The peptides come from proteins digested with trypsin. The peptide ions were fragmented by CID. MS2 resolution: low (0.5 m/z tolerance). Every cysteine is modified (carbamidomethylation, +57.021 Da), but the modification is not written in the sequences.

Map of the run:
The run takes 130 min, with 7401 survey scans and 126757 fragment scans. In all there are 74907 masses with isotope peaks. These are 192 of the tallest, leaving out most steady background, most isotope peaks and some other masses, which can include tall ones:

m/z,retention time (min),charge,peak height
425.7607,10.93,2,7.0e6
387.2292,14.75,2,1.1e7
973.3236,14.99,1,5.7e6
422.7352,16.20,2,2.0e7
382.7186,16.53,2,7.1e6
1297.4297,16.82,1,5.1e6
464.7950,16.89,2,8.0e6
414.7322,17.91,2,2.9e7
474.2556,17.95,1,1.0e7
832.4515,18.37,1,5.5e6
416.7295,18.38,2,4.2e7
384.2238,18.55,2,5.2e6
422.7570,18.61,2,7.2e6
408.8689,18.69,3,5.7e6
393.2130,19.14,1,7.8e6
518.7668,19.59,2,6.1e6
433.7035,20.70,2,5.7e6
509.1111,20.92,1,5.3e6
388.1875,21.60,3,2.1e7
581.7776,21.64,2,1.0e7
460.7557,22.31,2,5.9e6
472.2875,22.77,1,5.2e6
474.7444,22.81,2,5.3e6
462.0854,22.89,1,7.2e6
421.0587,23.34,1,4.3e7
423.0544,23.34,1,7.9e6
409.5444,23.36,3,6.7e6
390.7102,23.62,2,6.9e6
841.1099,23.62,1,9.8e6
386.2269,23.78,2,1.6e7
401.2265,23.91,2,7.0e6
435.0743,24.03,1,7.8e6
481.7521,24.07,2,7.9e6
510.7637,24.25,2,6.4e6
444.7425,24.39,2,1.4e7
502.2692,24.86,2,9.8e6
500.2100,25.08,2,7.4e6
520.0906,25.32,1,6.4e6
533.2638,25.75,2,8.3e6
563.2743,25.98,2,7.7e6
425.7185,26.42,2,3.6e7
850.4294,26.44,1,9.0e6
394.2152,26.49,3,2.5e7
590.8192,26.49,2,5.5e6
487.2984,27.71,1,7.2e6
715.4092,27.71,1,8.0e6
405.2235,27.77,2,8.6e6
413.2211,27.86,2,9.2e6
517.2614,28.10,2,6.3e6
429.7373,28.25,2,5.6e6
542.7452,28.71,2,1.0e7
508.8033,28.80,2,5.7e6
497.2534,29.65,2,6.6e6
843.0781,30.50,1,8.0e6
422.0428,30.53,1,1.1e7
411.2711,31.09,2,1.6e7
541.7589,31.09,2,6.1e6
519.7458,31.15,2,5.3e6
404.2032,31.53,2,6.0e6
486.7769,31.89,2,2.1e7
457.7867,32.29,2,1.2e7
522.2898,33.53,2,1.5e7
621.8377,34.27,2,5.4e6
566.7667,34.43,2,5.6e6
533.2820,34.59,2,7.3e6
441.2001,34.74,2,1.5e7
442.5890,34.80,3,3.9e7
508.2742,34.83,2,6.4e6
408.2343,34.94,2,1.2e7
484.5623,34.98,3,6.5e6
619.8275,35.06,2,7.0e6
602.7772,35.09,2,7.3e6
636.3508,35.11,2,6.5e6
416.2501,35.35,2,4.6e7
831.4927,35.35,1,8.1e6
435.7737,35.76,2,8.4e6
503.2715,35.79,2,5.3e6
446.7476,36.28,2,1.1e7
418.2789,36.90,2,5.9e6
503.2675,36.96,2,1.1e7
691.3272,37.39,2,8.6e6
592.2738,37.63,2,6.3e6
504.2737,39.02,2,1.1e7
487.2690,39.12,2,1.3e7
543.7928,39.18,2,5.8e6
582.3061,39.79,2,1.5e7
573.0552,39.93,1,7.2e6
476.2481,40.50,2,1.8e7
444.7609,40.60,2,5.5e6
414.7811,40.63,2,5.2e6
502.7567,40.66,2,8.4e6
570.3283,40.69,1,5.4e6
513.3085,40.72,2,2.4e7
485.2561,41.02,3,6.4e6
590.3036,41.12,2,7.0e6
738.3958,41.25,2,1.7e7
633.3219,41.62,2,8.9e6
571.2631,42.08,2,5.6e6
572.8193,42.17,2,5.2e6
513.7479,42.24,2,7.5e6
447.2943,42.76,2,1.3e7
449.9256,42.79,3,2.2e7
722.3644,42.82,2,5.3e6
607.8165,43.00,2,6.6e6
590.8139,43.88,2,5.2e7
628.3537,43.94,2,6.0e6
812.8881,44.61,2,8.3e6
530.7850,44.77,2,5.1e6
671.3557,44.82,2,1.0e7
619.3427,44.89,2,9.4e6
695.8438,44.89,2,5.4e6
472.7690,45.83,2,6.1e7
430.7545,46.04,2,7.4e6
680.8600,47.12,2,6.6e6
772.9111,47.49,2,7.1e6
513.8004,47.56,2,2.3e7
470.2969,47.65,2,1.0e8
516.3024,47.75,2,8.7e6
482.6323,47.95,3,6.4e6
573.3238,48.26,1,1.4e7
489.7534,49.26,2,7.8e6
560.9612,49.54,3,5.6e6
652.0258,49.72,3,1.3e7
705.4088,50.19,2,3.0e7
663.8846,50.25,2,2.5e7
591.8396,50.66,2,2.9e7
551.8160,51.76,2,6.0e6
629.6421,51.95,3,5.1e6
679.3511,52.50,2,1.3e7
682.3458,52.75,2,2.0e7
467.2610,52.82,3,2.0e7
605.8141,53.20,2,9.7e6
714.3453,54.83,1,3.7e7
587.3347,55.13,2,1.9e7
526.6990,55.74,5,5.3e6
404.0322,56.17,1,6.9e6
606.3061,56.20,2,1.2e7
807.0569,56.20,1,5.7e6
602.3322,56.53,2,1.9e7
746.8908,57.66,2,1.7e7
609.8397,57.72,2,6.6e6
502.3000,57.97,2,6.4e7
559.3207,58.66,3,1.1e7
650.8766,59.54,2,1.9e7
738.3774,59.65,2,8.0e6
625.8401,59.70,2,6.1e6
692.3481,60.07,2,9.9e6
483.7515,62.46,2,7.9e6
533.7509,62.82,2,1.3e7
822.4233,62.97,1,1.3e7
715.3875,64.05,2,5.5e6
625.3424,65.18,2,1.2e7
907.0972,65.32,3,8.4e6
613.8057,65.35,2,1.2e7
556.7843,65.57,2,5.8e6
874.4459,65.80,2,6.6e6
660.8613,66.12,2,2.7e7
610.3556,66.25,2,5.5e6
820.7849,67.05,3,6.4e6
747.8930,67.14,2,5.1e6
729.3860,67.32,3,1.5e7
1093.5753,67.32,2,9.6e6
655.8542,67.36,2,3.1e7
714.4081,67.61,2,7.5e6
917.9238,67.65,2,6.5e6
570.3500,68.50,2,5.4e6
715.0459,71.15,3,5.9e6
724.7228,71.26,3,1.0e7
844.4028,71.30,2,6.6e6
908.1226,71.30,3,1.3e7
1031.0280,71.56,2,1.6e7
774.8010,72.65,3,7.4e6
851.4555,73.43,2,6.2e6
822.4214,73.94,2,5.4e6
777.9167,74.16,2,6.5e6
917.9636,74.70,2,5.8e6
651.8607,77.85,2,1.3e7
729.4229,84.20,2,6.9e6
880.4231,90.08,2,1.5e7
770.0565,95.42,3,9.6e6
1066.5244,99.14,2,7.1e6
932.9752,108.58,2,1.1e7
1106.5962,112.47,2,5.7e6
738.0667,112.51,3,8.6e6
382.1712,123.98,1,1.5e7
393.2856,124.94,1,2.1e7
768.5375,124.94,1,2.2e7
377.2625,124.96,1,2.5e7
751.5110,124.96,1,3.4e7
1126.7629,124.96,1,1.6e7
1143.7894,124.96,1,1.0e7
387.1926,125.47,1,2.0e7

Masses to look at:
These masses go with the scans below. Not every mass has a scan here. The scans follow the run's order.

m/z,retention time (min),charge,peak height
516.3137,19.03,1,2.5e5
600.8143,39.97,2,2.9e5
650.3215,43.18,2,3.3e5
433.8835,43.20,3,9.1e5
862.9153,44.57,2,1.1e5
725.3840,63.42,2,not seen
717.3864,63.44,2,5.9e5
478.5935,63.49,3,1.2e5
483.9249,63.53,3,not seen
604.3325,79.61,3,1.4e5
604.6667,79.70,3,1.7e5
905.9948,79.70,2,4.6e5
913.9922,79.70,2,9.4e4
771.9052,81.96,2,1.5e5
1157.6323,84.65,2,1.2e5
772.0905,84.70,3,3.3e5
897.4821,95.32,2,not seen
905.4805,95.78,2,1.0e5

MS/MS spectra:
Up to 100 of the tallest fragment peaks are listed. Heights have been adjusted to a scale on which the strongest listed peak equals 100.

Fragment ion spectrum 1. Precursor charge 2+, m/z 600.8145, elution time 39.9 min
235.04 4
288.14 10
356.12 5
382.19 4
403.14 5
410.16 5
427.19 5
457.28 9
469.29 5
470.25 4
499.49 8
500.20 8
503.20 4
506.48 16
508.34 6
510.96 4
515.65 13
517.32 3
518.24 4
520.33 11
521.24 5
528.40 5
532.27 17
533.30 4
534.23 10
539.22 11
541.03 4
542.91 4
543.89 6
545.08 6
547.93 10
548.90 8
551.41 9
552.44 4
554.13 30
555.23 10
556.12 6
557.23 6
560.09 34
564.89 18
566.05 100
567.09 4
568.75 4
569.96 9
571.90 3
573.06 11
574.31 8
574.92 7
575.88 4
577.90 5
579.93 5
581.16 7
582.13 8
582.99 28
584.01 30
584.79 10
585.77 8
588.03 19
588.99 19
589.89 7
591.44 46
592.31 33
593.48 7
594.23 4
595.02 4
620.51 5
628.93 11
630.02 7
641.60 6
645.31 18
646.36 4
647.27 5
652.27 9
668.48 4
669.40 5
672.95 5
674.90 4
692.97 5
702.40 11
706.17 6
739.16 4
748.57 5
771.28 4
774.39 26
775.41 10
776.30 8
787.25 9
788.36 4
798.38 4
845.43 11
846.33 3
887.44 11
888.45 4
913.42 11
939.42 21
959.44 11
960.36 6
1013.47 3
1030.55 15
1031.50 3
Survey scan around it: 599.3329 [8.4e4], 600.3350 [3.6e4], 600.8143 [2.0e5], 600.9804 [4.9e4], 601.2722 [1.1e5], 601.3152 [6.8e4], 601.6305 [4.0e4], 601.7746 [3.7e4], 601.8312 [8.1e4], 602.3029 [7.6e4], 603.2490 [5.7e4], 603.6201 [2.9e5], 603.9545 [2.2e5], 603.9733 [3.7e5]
Peak annotations:
* 591.44 = precursor-H2O++
* 774.39 = y6
* 645.31 = y5
* 532.27 = y4
* 1030.55 = y9
* 845.43 = y7
* 539.22 = b6-NH3
* 913.42 = b9
* 959.44 = y8
* 288.14 = y2
* 775.41 = y6 13C
* 551.41 = y10++
* 652.27 = b7-NH3
* 960.36 = y8 13C
* 356.12 = b4
* 427.19 = b5
* 410.16 = b5-NH3
* 403.14 = y3
* 669.40 = b7
* 533.30 = y4 13C
* 798.38 = b8
* 646.36 = y5 13C
* 846.33 = y7 13C
* 1013.47 = y9-NH3
* 1031.50 = y9 13C
Putative IDs:
1) VAANAEIEDLR, probability 0.99

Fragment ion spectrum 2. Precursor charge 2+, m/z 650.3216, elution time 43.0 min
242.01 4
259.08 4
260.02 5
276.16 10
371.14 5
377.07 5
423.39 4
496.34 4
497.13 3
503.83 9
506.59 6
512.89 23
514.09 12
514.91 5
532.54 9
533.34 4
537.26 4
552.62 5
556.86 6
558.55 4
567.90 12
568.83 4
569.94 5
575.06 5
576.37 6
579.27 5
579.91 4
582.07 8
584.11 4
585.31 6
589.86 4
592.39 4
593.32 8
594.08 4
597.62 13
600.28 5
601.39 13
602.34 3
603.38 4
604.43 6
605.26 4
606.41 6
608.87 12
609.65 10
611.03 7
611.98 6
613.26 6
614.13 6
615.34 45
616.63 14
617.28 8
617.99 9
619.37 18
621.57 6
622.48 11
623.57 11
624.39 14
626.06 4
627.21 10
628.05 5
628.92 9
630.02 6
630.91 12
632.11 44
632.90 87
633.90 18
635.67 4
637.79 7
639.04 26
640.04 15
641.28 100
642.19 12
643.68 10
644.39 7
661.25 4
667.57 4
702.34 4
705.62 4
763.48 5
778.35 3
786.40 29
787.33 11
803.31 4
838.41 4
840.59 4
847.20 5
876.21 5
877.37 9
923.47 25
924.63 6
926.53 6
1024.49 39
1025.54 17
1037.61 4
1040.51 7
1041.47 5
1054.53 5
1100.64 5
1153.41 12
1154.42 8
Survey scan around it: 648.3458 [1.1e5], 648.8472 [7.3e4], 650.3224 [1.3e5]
Peak annotations:
* 641.28 = precursor-H2O++
* 1024.49 = y8
* 786.40 = y6
* 639.04 = y5
* 923.47 = y7
* 512.89 = y8++
* 1025.54 = y8 13C
* 1153.41 = b9
* 787.33 = y6 13C
* 276.16 = b2
* 877.37 = b7
* 1154.42 = b9 13C
* 1040.51 = b8
* 924.63 = y7 13C
* 1041.47 = b8 13C
* 377.07 = b3
* 260.02 = y2
* 259.08 = b2-NH3
* 423.39 = y3
* 661.25 = b5
Putative IDs:
1) FQTHFSEYIK, probability 0.99

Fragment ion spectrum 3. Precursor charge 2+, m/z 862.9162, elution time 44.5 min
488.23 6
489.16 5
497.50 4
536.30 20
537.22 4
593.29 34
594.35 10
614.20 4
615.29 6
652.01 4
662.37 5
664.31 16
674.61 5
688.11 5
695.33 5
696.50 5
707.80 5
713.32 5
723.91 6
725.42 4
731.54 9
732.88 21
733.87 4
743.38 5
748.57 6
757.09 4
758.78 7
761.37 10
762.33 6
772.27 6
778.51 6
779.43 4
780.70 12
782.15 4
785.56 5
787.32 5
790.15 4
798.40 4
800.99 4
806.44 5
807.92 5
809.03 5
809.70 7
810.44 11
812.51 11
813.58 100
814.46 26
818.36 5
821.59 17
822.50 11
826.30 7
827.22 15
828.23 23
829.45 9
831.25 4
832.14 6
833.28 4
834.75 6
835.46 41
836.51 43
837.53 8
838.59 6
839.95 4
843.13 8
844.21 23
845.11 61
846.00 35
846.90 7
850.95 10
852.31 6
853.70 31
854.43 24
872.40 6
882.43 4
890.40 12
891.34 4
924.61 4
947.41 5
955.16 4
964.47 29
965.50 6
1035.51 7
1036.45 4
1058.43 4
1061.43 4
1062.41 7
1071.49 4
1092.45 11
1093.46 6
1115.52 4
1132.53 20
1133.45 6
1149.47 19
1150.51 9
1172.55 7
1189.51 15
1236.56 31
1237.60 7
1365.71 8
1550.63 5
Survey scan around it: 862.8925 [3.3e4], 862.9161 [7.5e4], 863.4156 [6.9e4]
Peak annotations:
* 835.46 = y8
* 593.29 = y5
* 853.70 = precursor-H2O++
* 1236.56 = y13
* 964.47 = y9
* 732.88 = y15++
* 1132.53 = b12
* 536.30 = y4
* 1149.47 = y12
* 664.31 = y6
* 1189.51 = b13
* 890.40 = b9
* 1092.45 = y11
* 594.35 = y5 13C
* 761.37 = b8
* 1150.51 = y12 13C
* 1365.71 = y14
* 1237.60 = y13 13C
* 1035.51 = y10
* 1172.55 = b13-NH3
* 778.51 = y7
* 615.29 = b6-H2O
* 1093.46 = y11 13C
* 1133.45 = b12 13C
* 872.40 = b9-H2O
* 762.33 = b8 13C
* 965.50 = y9 13C
* 1550.63 = b16
* 662.37 = a7
* 818.36 = y8-NH3
* 743.38 = b8-H2O
* 1061.43 = b11
* 537.22 = y4 13C
* 1115.52 = b12-NH3
* 891.34 = b9 13C
* 1036.45 = y10 13C
Putative IDs:
1) FLVESGGAEGNAGPTYR, probability 0.99

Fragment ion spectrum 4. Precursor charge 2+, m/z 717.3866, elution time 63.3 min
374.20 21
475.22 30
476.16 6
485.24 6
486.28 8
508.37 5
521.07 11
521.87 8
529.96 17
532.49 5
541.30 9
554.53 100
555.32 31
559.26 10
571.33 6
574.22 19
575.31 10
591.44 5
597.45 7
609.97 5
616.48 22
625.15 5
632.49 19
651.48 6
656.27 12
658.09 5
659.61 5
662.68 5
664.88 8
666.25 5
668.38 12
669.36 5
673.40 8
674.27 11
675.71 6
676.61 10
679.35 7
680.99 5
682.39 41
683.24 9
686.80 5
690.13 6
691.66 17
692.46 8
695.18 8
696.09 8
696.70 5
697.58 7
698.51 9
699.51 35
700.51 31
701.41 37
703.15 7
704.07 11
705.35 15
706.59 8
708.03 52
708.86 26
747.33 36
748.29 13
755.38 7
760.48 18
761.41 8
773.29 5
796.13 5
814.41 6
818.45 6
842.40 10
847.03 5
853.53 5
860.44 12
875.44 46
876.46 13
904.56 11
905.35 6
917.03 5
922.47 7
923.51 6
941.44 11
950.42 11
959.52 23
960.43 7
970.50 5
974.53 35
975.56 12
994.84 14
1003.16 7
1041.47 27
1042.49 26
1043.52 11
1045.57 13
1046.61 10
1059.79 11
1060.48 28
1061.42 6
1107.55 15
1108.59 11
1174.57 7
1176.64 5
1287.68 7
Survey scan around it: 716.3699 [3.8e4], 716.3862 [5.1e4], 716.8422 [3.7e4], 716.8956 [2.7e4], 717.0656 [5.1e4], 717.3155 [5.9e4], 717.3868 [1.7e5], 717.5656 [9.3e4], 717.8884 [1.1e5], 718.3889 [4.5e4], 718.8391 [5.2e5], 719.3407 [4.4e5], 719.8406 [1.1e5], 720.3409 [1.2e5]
Peak annotations:
* 708.03 = precursor-H2O++
* 875.44 = y8
* 974.53 = y9
* 475.22 = y4
* 1060.48 = b11
* 959.52 = b10
* 374.20 = y3
* 632.49 = y12++
* 574.22 = y5
* 760.48 = y7
* 1045.57 = y10
* 876.46 = y8 13C
* 975.56 = y9 13C
* 656.27 = b7-H2O
* 860.44 = b9
* 941.44 = b10-H2O
* 674.27 = b7
* 1046.61 = y10 13C
* 559.26 = b6
* 842.40 = b9-H2O
* 541.30 = b6-H2O
* 673.40 = y6
* 960.43 = b10 13C
* 1287.68 = b13
* 1174.57 = b12
* 1061.42 = b11 13C
* 476.16 = y4 13C
* 1176.64 = y11
Putative IDs:
1) GISMAVDSVVTNLK, probability 0.99

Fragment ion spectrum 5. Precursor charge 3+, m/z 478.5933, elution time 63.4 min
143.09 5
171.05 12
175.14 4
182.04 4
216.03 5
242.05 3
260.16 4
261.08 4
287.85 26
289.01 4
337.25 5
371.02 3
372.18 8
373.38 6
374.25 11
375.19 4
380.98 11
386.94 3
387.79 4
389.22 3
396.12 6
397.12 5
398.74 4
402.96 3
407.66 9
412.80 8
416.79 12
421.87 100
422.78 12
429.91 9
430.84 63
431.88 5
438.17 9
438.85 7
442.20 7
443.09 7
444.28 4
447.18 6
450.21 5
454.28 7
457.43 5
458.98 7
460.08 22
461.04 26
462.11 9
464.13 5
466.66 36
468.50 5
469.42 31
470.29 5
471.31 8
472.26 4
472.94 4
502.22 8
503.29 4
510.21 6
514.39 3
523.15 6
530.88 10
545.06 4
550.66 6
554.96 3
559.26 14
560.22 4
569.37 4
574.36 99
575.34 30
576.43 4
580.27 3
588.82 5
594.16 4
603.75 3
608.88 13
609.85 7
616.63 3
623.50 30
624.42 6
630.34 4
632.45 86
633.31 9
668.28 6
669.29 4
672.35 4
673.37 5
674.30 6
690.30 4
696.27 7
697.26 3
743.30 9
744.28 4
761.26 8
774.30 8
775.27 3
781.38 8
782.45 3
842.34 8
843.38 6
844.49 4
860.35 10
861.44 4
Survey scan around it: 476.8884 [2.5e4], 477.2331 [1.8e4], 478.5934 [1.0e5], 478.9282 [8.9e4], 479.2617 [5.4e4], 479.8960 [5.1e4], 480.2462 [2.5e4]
The same neutral mass as scan 4, at another charge and at about the same time. Recurring here: that scan's b6, b7, b9, y3, y5, y6 and y12++.
Peak annotations:
* 421.87 = b9-H2O++
* 574.36 = y5
* 632.45 = y12++
* 430.84 = b9++
* 575.34 = y5 13C
* 623.50 = y12-H2O++
* 287.85 = y5++
* 460.08 = b5
* 559.26 = b6
* 171.05 = b2
* 380.98 = y7++ or b8++
* 374.25 = y3
* 860.35 = b9
* 530.88 = b11++
* 438.17 = y8++
* 471.31 = b10-H2O++
* 761.26 = b8
* 442.20 = b5-H2O
* 674.30 = b7
* 673.37 = y6
* 143.09 = a2
* 861.44 = b9 13C
* 260.16 = y2
* 560.22 = b6 13C
* 375.19 = y3 13C
* 389.22 = b4
Putative IDs:
1) GISMAVDSVVTNLK, probability 0.99

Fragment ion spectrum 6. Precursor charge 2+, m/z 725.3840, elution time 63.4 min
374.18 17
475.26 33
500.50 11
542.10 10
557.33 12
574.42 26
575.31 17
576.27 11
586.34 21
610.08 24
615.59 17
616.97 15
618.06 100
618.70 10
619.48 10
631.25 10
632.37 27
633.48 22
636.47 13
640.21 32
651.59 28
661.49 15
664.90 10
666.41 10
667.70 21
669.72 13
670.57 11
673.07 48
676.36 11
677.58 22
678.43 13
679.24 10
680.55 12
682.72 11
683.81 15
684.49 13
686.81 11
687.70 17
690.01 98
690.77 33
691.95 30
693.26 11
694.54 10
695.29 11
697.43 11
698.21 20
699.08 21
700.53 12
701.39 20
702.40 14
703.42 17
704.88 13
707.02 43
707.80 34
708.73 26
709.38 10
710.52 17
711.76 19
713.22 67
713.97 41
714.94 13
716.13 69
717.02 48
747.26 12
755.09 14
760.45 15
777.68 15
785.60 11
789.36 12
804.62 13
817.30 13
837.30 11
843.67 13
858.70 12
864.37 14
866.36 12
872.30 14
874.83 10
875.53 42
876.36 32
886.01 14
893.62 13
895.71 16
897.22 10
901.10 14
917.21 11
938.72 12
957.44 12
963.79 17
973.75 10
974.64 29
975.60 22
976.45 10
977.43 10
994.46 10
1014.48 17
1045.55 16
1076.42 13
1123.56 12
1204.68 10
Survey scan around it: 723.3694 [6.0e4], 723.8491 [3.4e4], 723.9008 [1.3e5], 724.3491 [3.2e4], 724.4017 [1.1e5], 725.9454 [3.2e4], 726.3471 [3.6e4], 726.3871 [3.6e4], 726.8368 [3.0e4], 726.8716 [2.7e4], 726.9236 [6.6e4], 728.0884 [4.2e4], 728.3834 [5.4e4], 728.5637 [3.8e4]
Against scan 4, the neutral mass is about 15.99 Da heavier. The peaks in common include that scan's y3, y4, y5, y7, y8, y9 and y10. Moved by the same mass, divided by the ion's charge: scan 4's b11 to 1076.42, y12++ to 640.21.
Peak annotations:
* 716.13 = precursor-H2O++
* 875.53 = y8
* 475.26 = y4
* 640.21 = y12++
* 974.64 = y9
* 574.42 = y5
* 374.18 = y3
* 1045.55 = y10
* 760.45 = y7
* 1076.42 = b11
* 557.33 = b6-H2O or y5-NH3
Putative IDs:
1) GISM[+15.9949]AVDSVVTNLK, probability 0.99

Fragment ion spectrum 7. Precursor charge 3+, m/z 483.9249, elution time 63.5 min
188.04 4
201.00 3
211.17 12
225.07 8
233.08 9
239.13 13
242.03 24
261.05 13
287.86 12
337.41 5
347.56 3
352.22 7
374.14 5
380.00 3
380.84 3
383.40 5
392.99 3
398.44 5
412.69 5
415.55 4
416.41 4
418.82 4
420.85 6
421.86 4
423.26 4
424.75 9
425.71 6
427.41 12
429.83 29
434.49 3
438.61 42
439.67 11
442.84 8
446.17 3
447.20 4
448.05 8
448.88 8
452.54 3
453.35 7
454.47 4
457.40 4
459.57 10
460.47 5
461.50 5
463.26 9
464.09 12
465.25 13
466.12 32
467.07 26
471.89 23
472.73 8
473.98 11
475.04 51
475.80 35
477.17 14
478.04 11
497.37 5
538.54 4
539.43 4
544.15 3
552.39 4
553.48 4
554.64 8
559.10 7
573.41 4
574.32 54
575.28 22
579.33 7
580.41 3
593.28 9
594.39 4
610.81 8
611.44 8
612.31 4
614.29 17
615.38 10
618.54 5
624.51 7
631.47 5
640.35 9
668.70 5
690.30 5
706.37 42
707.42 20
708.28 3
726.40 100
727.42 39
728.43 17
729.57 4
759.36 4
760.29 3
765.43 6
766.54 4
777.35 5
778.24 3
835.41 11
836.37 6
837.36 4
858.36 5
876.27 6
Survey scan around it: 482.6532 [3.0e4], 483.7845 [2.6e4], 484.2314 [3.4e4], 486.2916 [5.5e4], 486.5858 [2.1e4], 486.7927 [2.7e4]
The same neutral mass as scan 6, at another charge and at about the same time. Recurring here: that scan's y3, y4, y5 and y12++.
Peak annotations:
* 574.32 = y5
* 475.04 = y4
* 438.61 = b9++ or y8++
* 242.03 = y2-H2O
* 640.35 = y12++
* 876.27 = b9
* 777.35 = b8
* 690.30 = b7
* 374.14 = y3
Putative IDs:
1) GISM[+15.9949]AVDSVVTNLK, probability 0.99

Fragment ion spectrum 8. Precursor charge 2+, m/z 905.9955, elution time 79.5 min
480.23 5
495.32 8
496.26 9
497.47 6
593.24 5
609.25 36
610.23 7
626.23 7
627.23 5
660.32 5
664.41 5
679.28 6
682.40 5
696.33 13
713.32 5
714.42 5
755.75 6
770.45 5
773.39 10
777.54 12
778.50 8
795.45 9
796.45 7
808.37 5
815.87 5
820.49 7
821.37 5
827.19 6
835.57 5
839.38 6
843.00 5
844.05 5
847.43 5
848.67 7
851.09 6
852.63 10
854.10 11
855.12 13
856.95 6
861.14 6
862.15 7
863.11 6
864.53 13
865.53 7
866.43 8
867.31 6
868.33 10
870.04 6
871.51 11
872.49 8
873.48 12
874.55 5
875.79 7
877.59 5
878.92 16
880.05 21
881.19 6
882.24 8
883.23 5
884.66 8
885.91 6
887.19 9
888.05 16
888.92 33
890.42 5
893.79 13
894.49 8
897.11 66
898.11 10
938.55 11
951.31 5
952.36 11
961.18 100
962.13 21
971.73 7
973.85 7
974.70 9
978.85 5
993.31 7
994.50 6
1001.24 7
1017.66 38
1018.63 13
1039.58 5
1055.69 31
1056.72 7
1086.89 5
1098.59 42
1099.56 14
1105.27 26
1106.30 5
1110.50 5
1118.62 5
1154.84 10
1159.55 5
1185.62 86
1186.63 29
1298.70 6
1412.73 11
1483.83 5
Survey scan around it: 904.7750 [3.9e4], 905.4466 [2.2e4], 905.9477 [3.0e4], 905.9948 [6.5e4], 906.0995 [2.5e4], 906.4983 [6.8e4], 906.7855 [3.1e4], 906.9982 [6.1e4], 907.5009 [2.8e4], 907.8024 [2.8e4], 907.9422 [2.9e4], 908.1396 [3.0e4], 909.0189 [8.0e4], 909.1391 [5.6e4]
Peak annotations:
* 1185.62 = y10
* 897.11 = precursor-H2O++
* 1098.59 = y9
* 609.25 = b6-NH3
* 1186.63 = y10 13C
* 1099.56 = y9 13C
* 696.33 = b7-NH3
* 1412.73 = y12
* 773.39 = y6
* 496.26 = b5-NH3
* 495.32 = b5-H2O
* 610.23 = b6-NH3 13C
* 626.23 = b6
* 1298.70 = y11
* 660.32 = y5
* 1483.83 = y13
* 713.32 = b7
Putative IDs:
1) QQAANISPEVIQMLLR, probability 0.99

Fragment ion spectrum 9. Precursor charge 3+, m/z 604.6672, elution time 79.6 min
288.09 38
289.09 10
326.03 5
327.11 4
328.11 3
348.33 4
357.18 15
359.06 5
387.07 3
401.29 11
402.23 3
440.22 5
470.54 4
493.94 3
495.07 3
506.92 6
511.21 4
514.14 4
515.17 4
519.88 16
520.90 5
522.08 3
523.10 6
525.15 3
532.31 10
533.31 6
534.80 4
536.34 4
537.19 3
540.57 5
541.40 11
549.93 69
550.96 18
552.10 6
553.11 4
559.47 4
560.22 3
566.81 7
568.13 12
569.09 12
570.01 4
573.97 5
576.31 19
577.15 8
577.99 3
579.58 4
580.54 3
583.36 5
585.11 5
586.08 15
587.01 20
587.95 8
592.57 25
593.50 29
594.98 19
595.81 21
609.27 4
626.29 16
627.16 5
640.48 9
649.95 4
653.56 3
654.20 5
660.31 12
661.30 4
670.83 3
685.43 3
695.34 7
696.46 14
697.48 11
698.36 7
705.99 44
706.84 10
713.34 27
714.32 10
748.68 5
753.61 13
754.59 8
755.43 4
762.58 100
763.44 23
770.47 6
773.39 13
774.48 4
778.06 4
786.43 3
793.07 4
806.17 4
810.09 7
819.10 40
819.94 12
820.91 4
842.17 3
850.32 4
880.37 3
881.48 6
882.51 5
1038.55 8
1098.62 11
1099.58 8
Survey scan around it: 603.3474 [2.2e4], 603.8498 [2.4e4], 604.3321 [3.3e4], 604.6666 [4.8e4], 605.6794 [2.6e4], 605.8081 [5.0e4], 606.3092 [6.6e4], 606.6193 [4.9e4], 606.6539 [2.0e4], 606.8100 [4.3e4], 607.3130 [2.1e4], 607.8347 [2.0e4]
Peak annotations:
* 762.58 = b14++
* 549.93 = y9++
* 705.99 = b13++
* 819.10 = b15++
* 288.09 = y2
* 593.50 = y10++
* 713.34 = b7
* 576.31 = b11++
* 626.29 = b6
* 519.88 = b10++
* 773.39 = y6
* 660.31 = y5
* 1098.62 = y9
* 401.29 = y3
* 532.31 = y4
* 714.32 = b7 13C
* 640.48 = b12++
* 1099.58 = y9 13C
* 1038.55 = b10
* 627.16 = b6 13C
* 774.48 = y6 13C
* 661.30 = y5 13C
* 609.27 = b6-NH3
* 402.23 = y3 13C
Putative IDs:
1) QQAANISPEVIQMLLR isolated at M+1, probability 0.99

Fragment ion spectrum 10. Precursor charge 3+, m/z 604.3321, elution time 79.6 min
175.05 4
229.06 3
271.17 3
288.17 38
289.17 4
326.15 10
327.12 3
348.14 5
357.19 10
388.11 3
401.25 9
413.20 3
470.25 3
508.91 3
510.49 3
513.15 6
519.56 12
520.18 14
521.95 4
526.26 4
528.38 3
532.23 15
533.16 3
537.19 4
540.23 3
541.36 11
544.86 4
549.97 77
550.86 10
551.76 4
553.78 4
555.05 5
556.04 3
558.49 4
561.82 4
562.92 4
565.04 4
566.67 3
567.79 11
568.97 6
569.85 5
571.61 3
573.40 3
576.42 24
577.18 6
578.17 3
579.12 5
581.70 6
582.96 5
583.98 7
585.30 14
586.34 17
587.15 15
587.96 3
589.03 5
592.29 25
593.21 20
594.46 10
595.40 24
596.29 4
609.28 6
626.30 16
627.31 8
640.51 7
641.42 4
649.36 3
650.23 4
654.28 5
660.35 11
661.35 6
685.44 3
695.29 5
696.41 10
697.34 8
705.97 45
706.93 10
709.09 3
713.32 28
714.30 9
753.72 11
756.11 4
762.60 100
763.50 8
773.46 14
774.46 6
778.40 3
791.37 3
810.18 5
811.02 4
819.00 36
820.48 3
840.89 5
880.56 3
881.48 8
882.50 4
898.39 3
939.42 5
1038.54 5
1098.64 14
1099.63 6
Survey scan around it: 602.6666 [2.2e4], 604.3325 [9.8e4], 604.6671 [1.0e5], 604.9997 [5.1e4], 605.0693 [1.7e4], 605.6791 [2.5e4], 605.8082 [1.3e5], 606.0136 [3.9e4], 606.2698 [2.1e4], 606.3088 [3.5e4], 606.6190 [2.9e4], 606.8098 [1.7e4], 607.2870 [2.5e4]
Same neutral mass as scan 8, in a different charge state and at about the same time. The peaks in common include that scan's b6, b7, y5, y6 and y9.
Peak annotations:
* 762.60 = b14++
* 549.97 = y9++
* 705.97 = b13++
* 288.17 = y2
* 819.00 = b15++
* 713.32 = b7
* 576.42 = b11++
* 626.30 = b6
* 532.23 = y4
* 773.46 = y6
* 520.18 = b10++
* 1098.64 = y9
* 660.35 = y5
* 357.19 = b7++
* 714.30 = b7 13C
* 401.25 = y3
* 627.31 = b6 13C
* 609.28 = b6-NH3
* 1099.63 = y9 13C
* 661.35 = y5 13C
* 513.15 = b5
* 774.46 = y6 13C
* 1038.54 = b10
* 695.29 = b7-H2O
* 939.42 = b9
* 175.05 = y1
* 229.06 = a2
* 533.16 = y4 13C
* 271.17 = y2-NH3
Putative IDs:
1) QQAANISPEVIQMLLR, probability 0.99

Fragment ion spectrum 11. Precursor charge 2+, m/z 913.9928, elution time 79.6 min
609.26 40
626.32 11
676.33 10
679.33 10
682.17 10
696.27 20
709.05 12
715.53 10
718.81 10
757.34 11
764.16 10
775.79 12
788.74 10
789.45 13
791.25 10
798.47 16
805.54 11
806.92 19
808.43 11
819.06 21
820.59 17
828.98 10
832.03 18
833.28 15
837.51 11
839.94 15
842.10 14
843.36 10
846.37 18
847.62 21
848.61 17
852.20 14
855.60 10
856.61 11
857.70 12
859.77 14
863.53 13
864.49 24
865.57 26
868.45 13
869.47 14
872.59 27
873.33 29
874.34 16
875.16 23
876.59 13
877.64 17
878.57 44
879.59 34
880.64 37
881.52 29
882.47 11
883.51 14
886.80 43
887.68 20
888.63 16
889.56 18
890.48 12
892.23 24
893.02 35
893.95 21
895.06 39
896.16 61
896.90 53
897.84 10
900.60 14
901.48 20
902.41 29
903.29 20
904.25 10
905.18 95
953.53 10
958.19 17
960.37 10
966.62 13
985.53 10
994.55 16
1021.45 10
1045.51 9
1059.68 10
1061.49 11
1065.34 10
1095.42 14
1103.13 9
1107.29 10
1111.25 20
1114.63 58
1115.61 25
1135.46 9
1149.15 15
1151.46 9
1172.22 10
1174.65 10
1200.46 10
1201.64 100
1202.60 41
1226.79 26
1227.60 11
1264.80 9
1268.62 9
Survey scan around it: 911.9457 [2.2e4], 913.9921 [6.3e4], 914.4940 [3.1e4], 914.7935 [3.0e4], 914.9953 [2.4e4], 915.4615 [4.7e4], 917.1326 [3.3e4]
Relative to scan 8, this peptide measures about 15.99 Da heavier. The peaks in common include scan 8's b6. Moved by the same mass: scan 8's y5 to 676.33, y6 to 789.45, y9 to 1114.63, y10 to 1201.64.
Peak annotations:
* 1201.64 = y10
* 905.18 = precursor-H2O++
* 1114.63 = y9
* 1202.60 = y10 13C
* 609.26 = b6-NH3
* 1115.61 = y9 13C
* 696.27 = b7-NH3
* 789.45 = y6
* 626.32 = b6
* 676.33 = y5
* 1151.46 = b11
Putative IDs:
1) QQAANISPEVIQM[+15.9949]LLR, probability 0.90

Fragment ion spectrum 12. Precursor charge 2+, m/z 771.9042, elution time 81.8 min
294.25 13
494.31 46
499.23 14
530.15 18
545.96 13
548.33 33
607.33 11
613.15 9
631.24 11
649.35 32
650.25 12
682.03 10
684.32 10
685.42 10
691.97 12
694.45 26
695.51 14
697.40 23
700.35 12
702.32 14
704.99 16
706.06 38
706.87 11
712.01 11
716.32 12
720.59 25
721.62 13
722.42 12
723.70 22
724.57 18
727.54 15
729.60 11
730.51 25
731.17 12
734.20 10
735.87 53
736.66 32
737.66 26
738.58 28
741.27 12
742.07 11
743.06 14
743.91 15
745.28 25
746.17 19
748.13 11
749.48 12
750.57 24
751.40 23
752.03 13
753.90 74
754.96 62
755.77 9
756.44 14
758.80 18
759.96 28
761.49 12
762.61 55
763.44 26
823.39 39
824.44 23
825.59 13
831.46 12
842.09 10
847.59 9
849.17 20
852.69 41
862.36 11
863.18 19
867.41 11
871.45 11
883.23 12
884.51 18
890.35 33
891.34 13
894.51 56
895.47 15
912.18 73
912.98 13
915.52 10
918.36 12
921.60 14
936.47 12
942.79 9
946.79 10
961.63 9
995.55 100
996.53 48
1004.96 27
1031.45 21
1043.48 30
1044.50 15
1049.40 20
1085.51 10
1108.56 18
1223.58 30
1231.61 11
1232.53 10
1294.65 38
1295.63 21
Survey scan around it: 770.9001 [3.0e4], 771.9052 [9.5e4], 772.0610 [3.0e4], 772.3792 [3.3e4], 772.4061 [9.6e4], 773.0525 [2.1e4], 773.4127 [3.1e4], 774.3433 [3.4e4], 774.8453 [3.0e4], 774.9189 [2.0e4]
Peak annotations:
* 995.55 = y9
* 894.51 = y8
* 762.61 = precursor-H2O++
* 996.53 = y9 13C
* 494.31 = y4
* 823.39 = y7
* 1294.65 = y12
* 548.33 = b5
* 649.35 = b6
* 1223.58 = y11
* 694.45 = y6
* 824.44 = y7 13C
* 1295.63 = y12 13C
* 1108.56 = y10
* 895.47 = y8 13C
* 702.32 = b7-H2O
* 695.51 = y6 13C
* 294.25 = y2
* 936.47 = b9
* 650.25 = b6 13C
* 607.33 = y5
* 1231.61 = b12-H2O
* 631.24 = b6-H2O
* 1232.53 = b12-H2O 13C
Putative IDs:
1) TFADITAESLSIFK, probability 0.99

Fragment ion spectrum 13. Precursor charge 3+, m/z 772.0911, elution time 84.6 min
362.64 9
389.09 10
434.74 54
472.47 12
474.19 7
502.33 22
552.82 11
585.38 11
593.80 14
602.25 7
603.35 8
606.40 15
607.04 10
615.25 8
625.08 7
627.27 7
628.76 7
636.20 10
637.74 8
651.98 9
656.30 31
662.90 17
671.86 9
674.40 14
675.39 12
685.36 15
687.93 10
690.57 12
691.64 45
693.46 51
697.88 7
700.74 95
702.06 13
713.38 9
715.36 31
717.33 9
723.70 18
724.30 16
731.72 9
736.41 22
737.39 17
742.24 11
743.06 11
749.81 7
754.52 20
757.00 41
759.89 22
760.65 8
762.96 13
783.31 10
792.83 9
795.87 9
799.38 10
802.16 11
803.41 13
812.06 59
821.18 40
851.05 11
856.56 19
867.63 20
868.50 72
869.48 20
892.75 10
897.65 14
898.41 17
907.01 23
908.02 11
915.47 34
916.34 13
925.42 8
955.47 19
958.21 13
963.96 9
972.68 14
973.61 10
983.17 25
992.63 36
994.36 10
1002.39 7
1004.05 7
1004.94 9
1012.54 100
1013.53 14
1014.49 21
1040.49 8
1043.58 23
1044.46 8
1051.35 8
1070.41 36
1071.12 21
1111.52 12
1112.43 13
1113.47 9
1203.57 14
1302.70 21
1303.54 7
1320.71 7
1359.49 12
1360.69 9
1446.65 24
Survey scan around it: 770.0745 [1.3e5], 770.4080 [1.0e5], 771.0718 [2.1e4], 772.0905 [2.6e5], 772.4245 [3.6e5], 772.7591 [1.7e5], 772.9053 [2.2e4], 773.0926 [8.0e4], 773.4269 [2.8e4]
Peak annotations:
* 1012.54 = y10
* 700.74 = y14++
* 868.50 = y8
* 812.06 = y17-H2O++
* 434.74 = y8++
* 757.00 = y15++
* 821.18 = y17++
* 1070.41 = b23++
* 915.47 = b10
* 656.30 = b7-H2O
* 1446.65 = b16
* 907.01 = y19++
* 1043.58 = b12
* 502.33 = b5
* 1302.70 = b14
* 1014.49 = b22++
* 869.48 = y8 13C
* 955.47 = y9
* 856.56 = y18++ or b19-H2O++
* 1203.57 = b13
* 1013.53 = y10 13C
* 674.40 = b7
* 916.34 = b10 13C
* 1111.52 = y11
* 585.38 = y5
* 651.98 = b14++
* 713.38 = b8-H2O
* 603.35 = b6
* 1044.46 = b12 13C
* 627.27 = y12-H2O++
* 602.25 = b13++
* 1303.54 = b14 13C
Putative IDs:
1) AFIGLTAGAIGACVGSPADLALIR, probability 0.99

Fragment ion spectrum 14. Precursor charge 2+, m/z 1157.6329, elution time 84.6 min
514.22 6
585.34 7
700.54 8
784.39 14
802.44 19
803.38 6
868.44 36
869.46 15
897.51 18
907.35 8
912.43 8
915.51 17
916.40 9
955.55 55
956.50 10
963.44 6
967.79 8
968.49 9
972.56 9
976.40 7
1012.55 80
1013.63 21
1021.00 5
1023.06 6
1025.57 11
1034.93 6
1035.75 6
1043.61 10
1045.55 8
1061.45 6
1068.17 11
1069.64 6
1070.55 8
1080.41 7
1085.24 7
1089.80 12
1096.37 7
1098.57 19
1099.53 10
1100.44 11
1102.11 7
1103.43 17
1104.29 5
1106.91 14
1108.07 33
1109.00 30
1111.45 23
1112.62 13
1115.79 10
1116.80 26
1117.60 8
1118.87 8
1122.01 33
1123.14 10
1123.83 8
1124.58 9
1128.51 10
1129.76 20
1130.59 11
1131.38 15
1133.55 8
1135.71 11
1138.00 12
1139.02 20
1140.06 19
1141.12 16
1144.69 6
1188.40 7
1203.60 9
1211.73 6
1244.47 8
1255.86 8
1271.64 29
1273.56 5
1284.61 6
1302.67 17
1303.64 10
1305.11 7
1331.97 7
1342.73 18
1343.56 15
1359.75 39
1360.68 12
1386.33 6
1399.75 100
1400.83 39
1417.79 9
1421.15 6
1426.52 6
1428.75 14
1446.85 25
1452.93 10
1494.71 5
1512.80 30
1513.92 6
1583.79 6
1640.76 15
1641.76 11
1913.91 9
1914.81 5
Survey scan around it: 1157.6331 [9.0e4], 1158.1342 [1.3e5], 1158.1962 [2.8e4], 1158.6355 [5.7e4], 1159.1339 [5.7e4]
Same neutral mass as scan 13, in a different charge state and at about the same time. Shared peaks include scan 13's b10, b12, b13, b14, b16, y8, y9 and y10.
Peak annotations:
* 1399.75 = y14
* 1012.55 = y10
* 955.55 = y9
* 1359.75 = b15
* 1400.83 = y14 13C
* 868.44 = y8
* 1122.01 = y23++
* 1512.80 = y15
* 1271.64 = y12
* 1446.85 = b16
* 1013.63 = y10 13C
* 802.44 = b9
* 897.51 = b10-H2O
* 1342.73 = y13
* 915.51 = b10
* 1302.67 = b14
* 1343.56 = y13 13C
* 1640.76 = y17
* 869.46 = y8 13C
* 1428.75 = b16-H2O
* 784.39 = b9-H2O
* 1360.68 = b15 13C
* 1641.76 = y17 13C
* 1025.57 = b12-H2O
* 1043.61 = b12
* 1303.64 = b14 13C
* 956.50 = y9 13C
* 1913.91 = b21
* 916.40 = b10 13C
* 972.56 = b11
* 1203.60 = b13
* 700.54 = y6 or y14++
* 1284.61 = b14-H2O
* 1583.79 = y16
* 803.38 = b9 13C
* 963.44 = y20++
* 1513.92 = y15 13C
* 1494.71 = y15-H2O
* 1914.81 = b21 13C
Putative IDs:
1) AFIGLTAGAIGACVGSPADLALIR, probability 0.99

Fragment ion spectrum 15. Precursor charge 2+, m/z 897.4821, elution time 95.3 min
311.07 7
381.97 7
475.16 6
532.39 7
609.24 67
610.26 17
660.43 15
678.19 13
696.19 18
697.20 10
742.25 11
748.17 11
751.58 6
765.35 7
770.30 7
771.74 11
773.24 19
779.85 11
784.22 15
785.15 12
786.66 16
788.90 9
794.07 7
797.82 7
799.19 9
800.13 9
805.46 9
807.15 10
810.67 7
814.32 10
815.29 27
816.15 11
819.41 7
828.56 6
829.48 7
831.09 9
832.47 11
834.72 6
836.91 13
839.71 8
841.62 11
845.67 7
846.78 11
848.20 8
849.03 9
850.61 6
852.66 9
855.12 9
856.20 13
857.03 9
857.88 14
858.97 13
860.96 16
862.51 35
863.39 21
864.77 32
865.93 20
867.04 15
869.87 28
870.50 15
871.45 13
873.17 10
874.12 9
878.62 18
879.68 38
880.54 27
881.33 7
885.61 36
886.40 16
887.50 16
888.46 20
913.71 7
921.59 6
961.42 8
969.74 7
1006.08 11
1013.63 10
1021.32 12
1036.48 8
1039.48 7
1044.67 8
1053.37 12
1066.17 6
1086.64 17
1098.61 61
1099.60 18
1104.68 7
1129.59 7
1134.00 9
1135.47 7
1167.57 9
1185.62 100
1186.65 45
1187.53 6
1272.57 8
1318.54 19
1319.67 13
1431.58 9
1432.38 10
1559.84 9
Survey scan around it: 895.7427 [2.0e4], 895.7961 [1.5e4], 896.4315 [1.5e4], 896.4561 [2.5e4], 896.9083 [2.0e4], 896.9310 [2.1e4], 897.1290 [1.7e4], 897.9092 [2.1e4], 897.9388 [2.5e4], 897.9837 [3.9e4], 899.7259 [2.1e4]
Relative to scan 10, this peptide measures about 17.02 Da lighter. The peaks in common include scan 10's y4, y5 and y9. Shifted by that mass: that scan's b6 to 609.24, b7 to 696.19, b10 to 1021.32.
Peak annotations:
* 1185.62 = y10
* 609.24 = b6
* 1098.61 = y9
* 1186.65 = y10 13C
* 888.46 = precursor-H2O++
* 696.19 = b7
* 1099.60 = y9 13C
* 610.26 = b6 13C
* 660.43 = y5
* 678.19 = b7-H2O
* 1021.32 = b10
* 697.20 = b7 13C
* 1167.57 = y10-H2O
* 311.07 = b3
* 532.39 = y4
* 765.35 = a8
Putative IDs:
1) [-17.0265]-QQAANISPEVIQMLLR, probability 0.99

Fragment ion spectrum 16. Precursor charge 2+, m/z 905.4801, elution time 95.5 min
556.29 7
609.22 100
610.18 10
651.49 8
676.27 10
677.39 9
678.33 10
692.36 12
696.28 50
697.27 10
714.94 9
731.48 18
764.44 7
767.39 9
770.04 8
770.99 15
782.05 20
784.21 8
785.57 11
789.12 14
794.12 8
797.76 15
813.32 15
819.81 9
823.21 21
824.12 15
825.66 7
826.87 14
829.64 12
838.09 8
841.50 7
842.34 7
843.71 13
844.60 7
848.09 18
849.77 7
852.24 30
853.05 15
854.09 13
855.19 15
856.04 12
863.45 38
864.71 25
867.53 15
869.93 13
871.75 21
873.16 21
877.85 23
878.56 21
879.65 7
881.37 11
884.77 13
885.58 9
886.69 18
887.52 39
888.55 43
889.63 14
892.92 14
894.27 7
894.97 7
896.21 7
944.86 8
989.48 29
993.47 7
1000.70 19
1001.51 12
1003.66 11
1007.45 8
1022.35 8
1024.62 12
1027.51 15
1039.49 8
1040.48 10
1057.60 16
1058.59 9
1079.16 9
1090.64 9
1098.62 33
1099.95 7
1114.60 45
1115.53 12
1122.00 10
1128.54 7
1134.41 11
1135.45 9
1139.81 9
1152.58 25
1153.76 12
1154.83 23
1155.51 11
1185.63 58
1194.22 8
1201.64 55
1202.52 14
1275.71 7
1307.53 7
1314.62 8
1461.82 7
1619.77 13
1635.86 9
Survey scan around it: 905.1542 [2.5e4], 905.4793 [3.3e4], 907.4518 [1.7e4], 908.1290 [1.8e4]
Relative to scan 15, the neutral mass is about 16.00 Da heavier. Recurring here: that scan's b6 and b7. Moved by the same mass: that scan's y5 to 676.27, y9 to 1114.60, y10 to 1201.64.
Peak annotations:
* 609.22 = b6
* 1201.64 = y10
* 696.28 = b7
* 1114.60 = y9
* 888.55 = y7
* 1202.52 = y10 13C
* 889.63 = y7 13C
* 1115.53 = y9 13C
* 678.33 = b7-H2O
* 697.27 = b7 13C
* 676.27 = y5
* 610.18 = b6 13C
* 714.94 = y12++
* 1635.86 = b15
* 1314.62 = y11
* 993.47 = a10
Putative IDs:
1) [-17.0265]-QQAANISPEVIQM[+15.9949]LLR, probability 0.99

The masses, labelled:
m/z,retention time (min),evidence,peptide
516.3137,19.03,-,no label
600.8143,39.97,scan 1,VAANAEIEDLR
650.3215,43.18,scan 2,FQTHFSEYIK
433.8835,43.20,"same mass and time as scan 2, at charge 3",FQTHFSEYIK
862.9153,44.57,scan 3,FLVESGGAEGNAGPTYR
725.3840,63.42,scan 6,GISM[+15.9949]AVDSVVTNLK
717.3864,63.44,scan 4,GISMAVDSVVTNLK
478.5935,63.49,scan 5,GISMAVDSVVTNLK
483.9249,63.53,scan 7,GISM[+15.9949]AVDSVVTNLK
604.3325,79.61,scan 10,QQAANISPEVIQMLLR
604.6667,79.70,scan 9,QQAANISPEVIQMLLR isolated at M+1
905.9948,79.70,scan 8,QQAANISPEVIQMLLR
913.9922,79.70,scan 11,QQAANISPEVIQM[+15.9949]LLR
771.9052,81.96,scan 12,TFADITAESLSIFK
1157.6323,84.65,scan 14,AFIGLTAGAIGACVGSPADLALIR
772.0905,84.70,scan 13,AFIGLTAGAIGACVGSPADLALIR
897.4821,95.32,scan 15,[-17.0265]-QQAANISPEVIQMLLR
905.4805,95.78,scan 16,[-17.0265]-QQAANISPEVIQM[+15.9949]LLR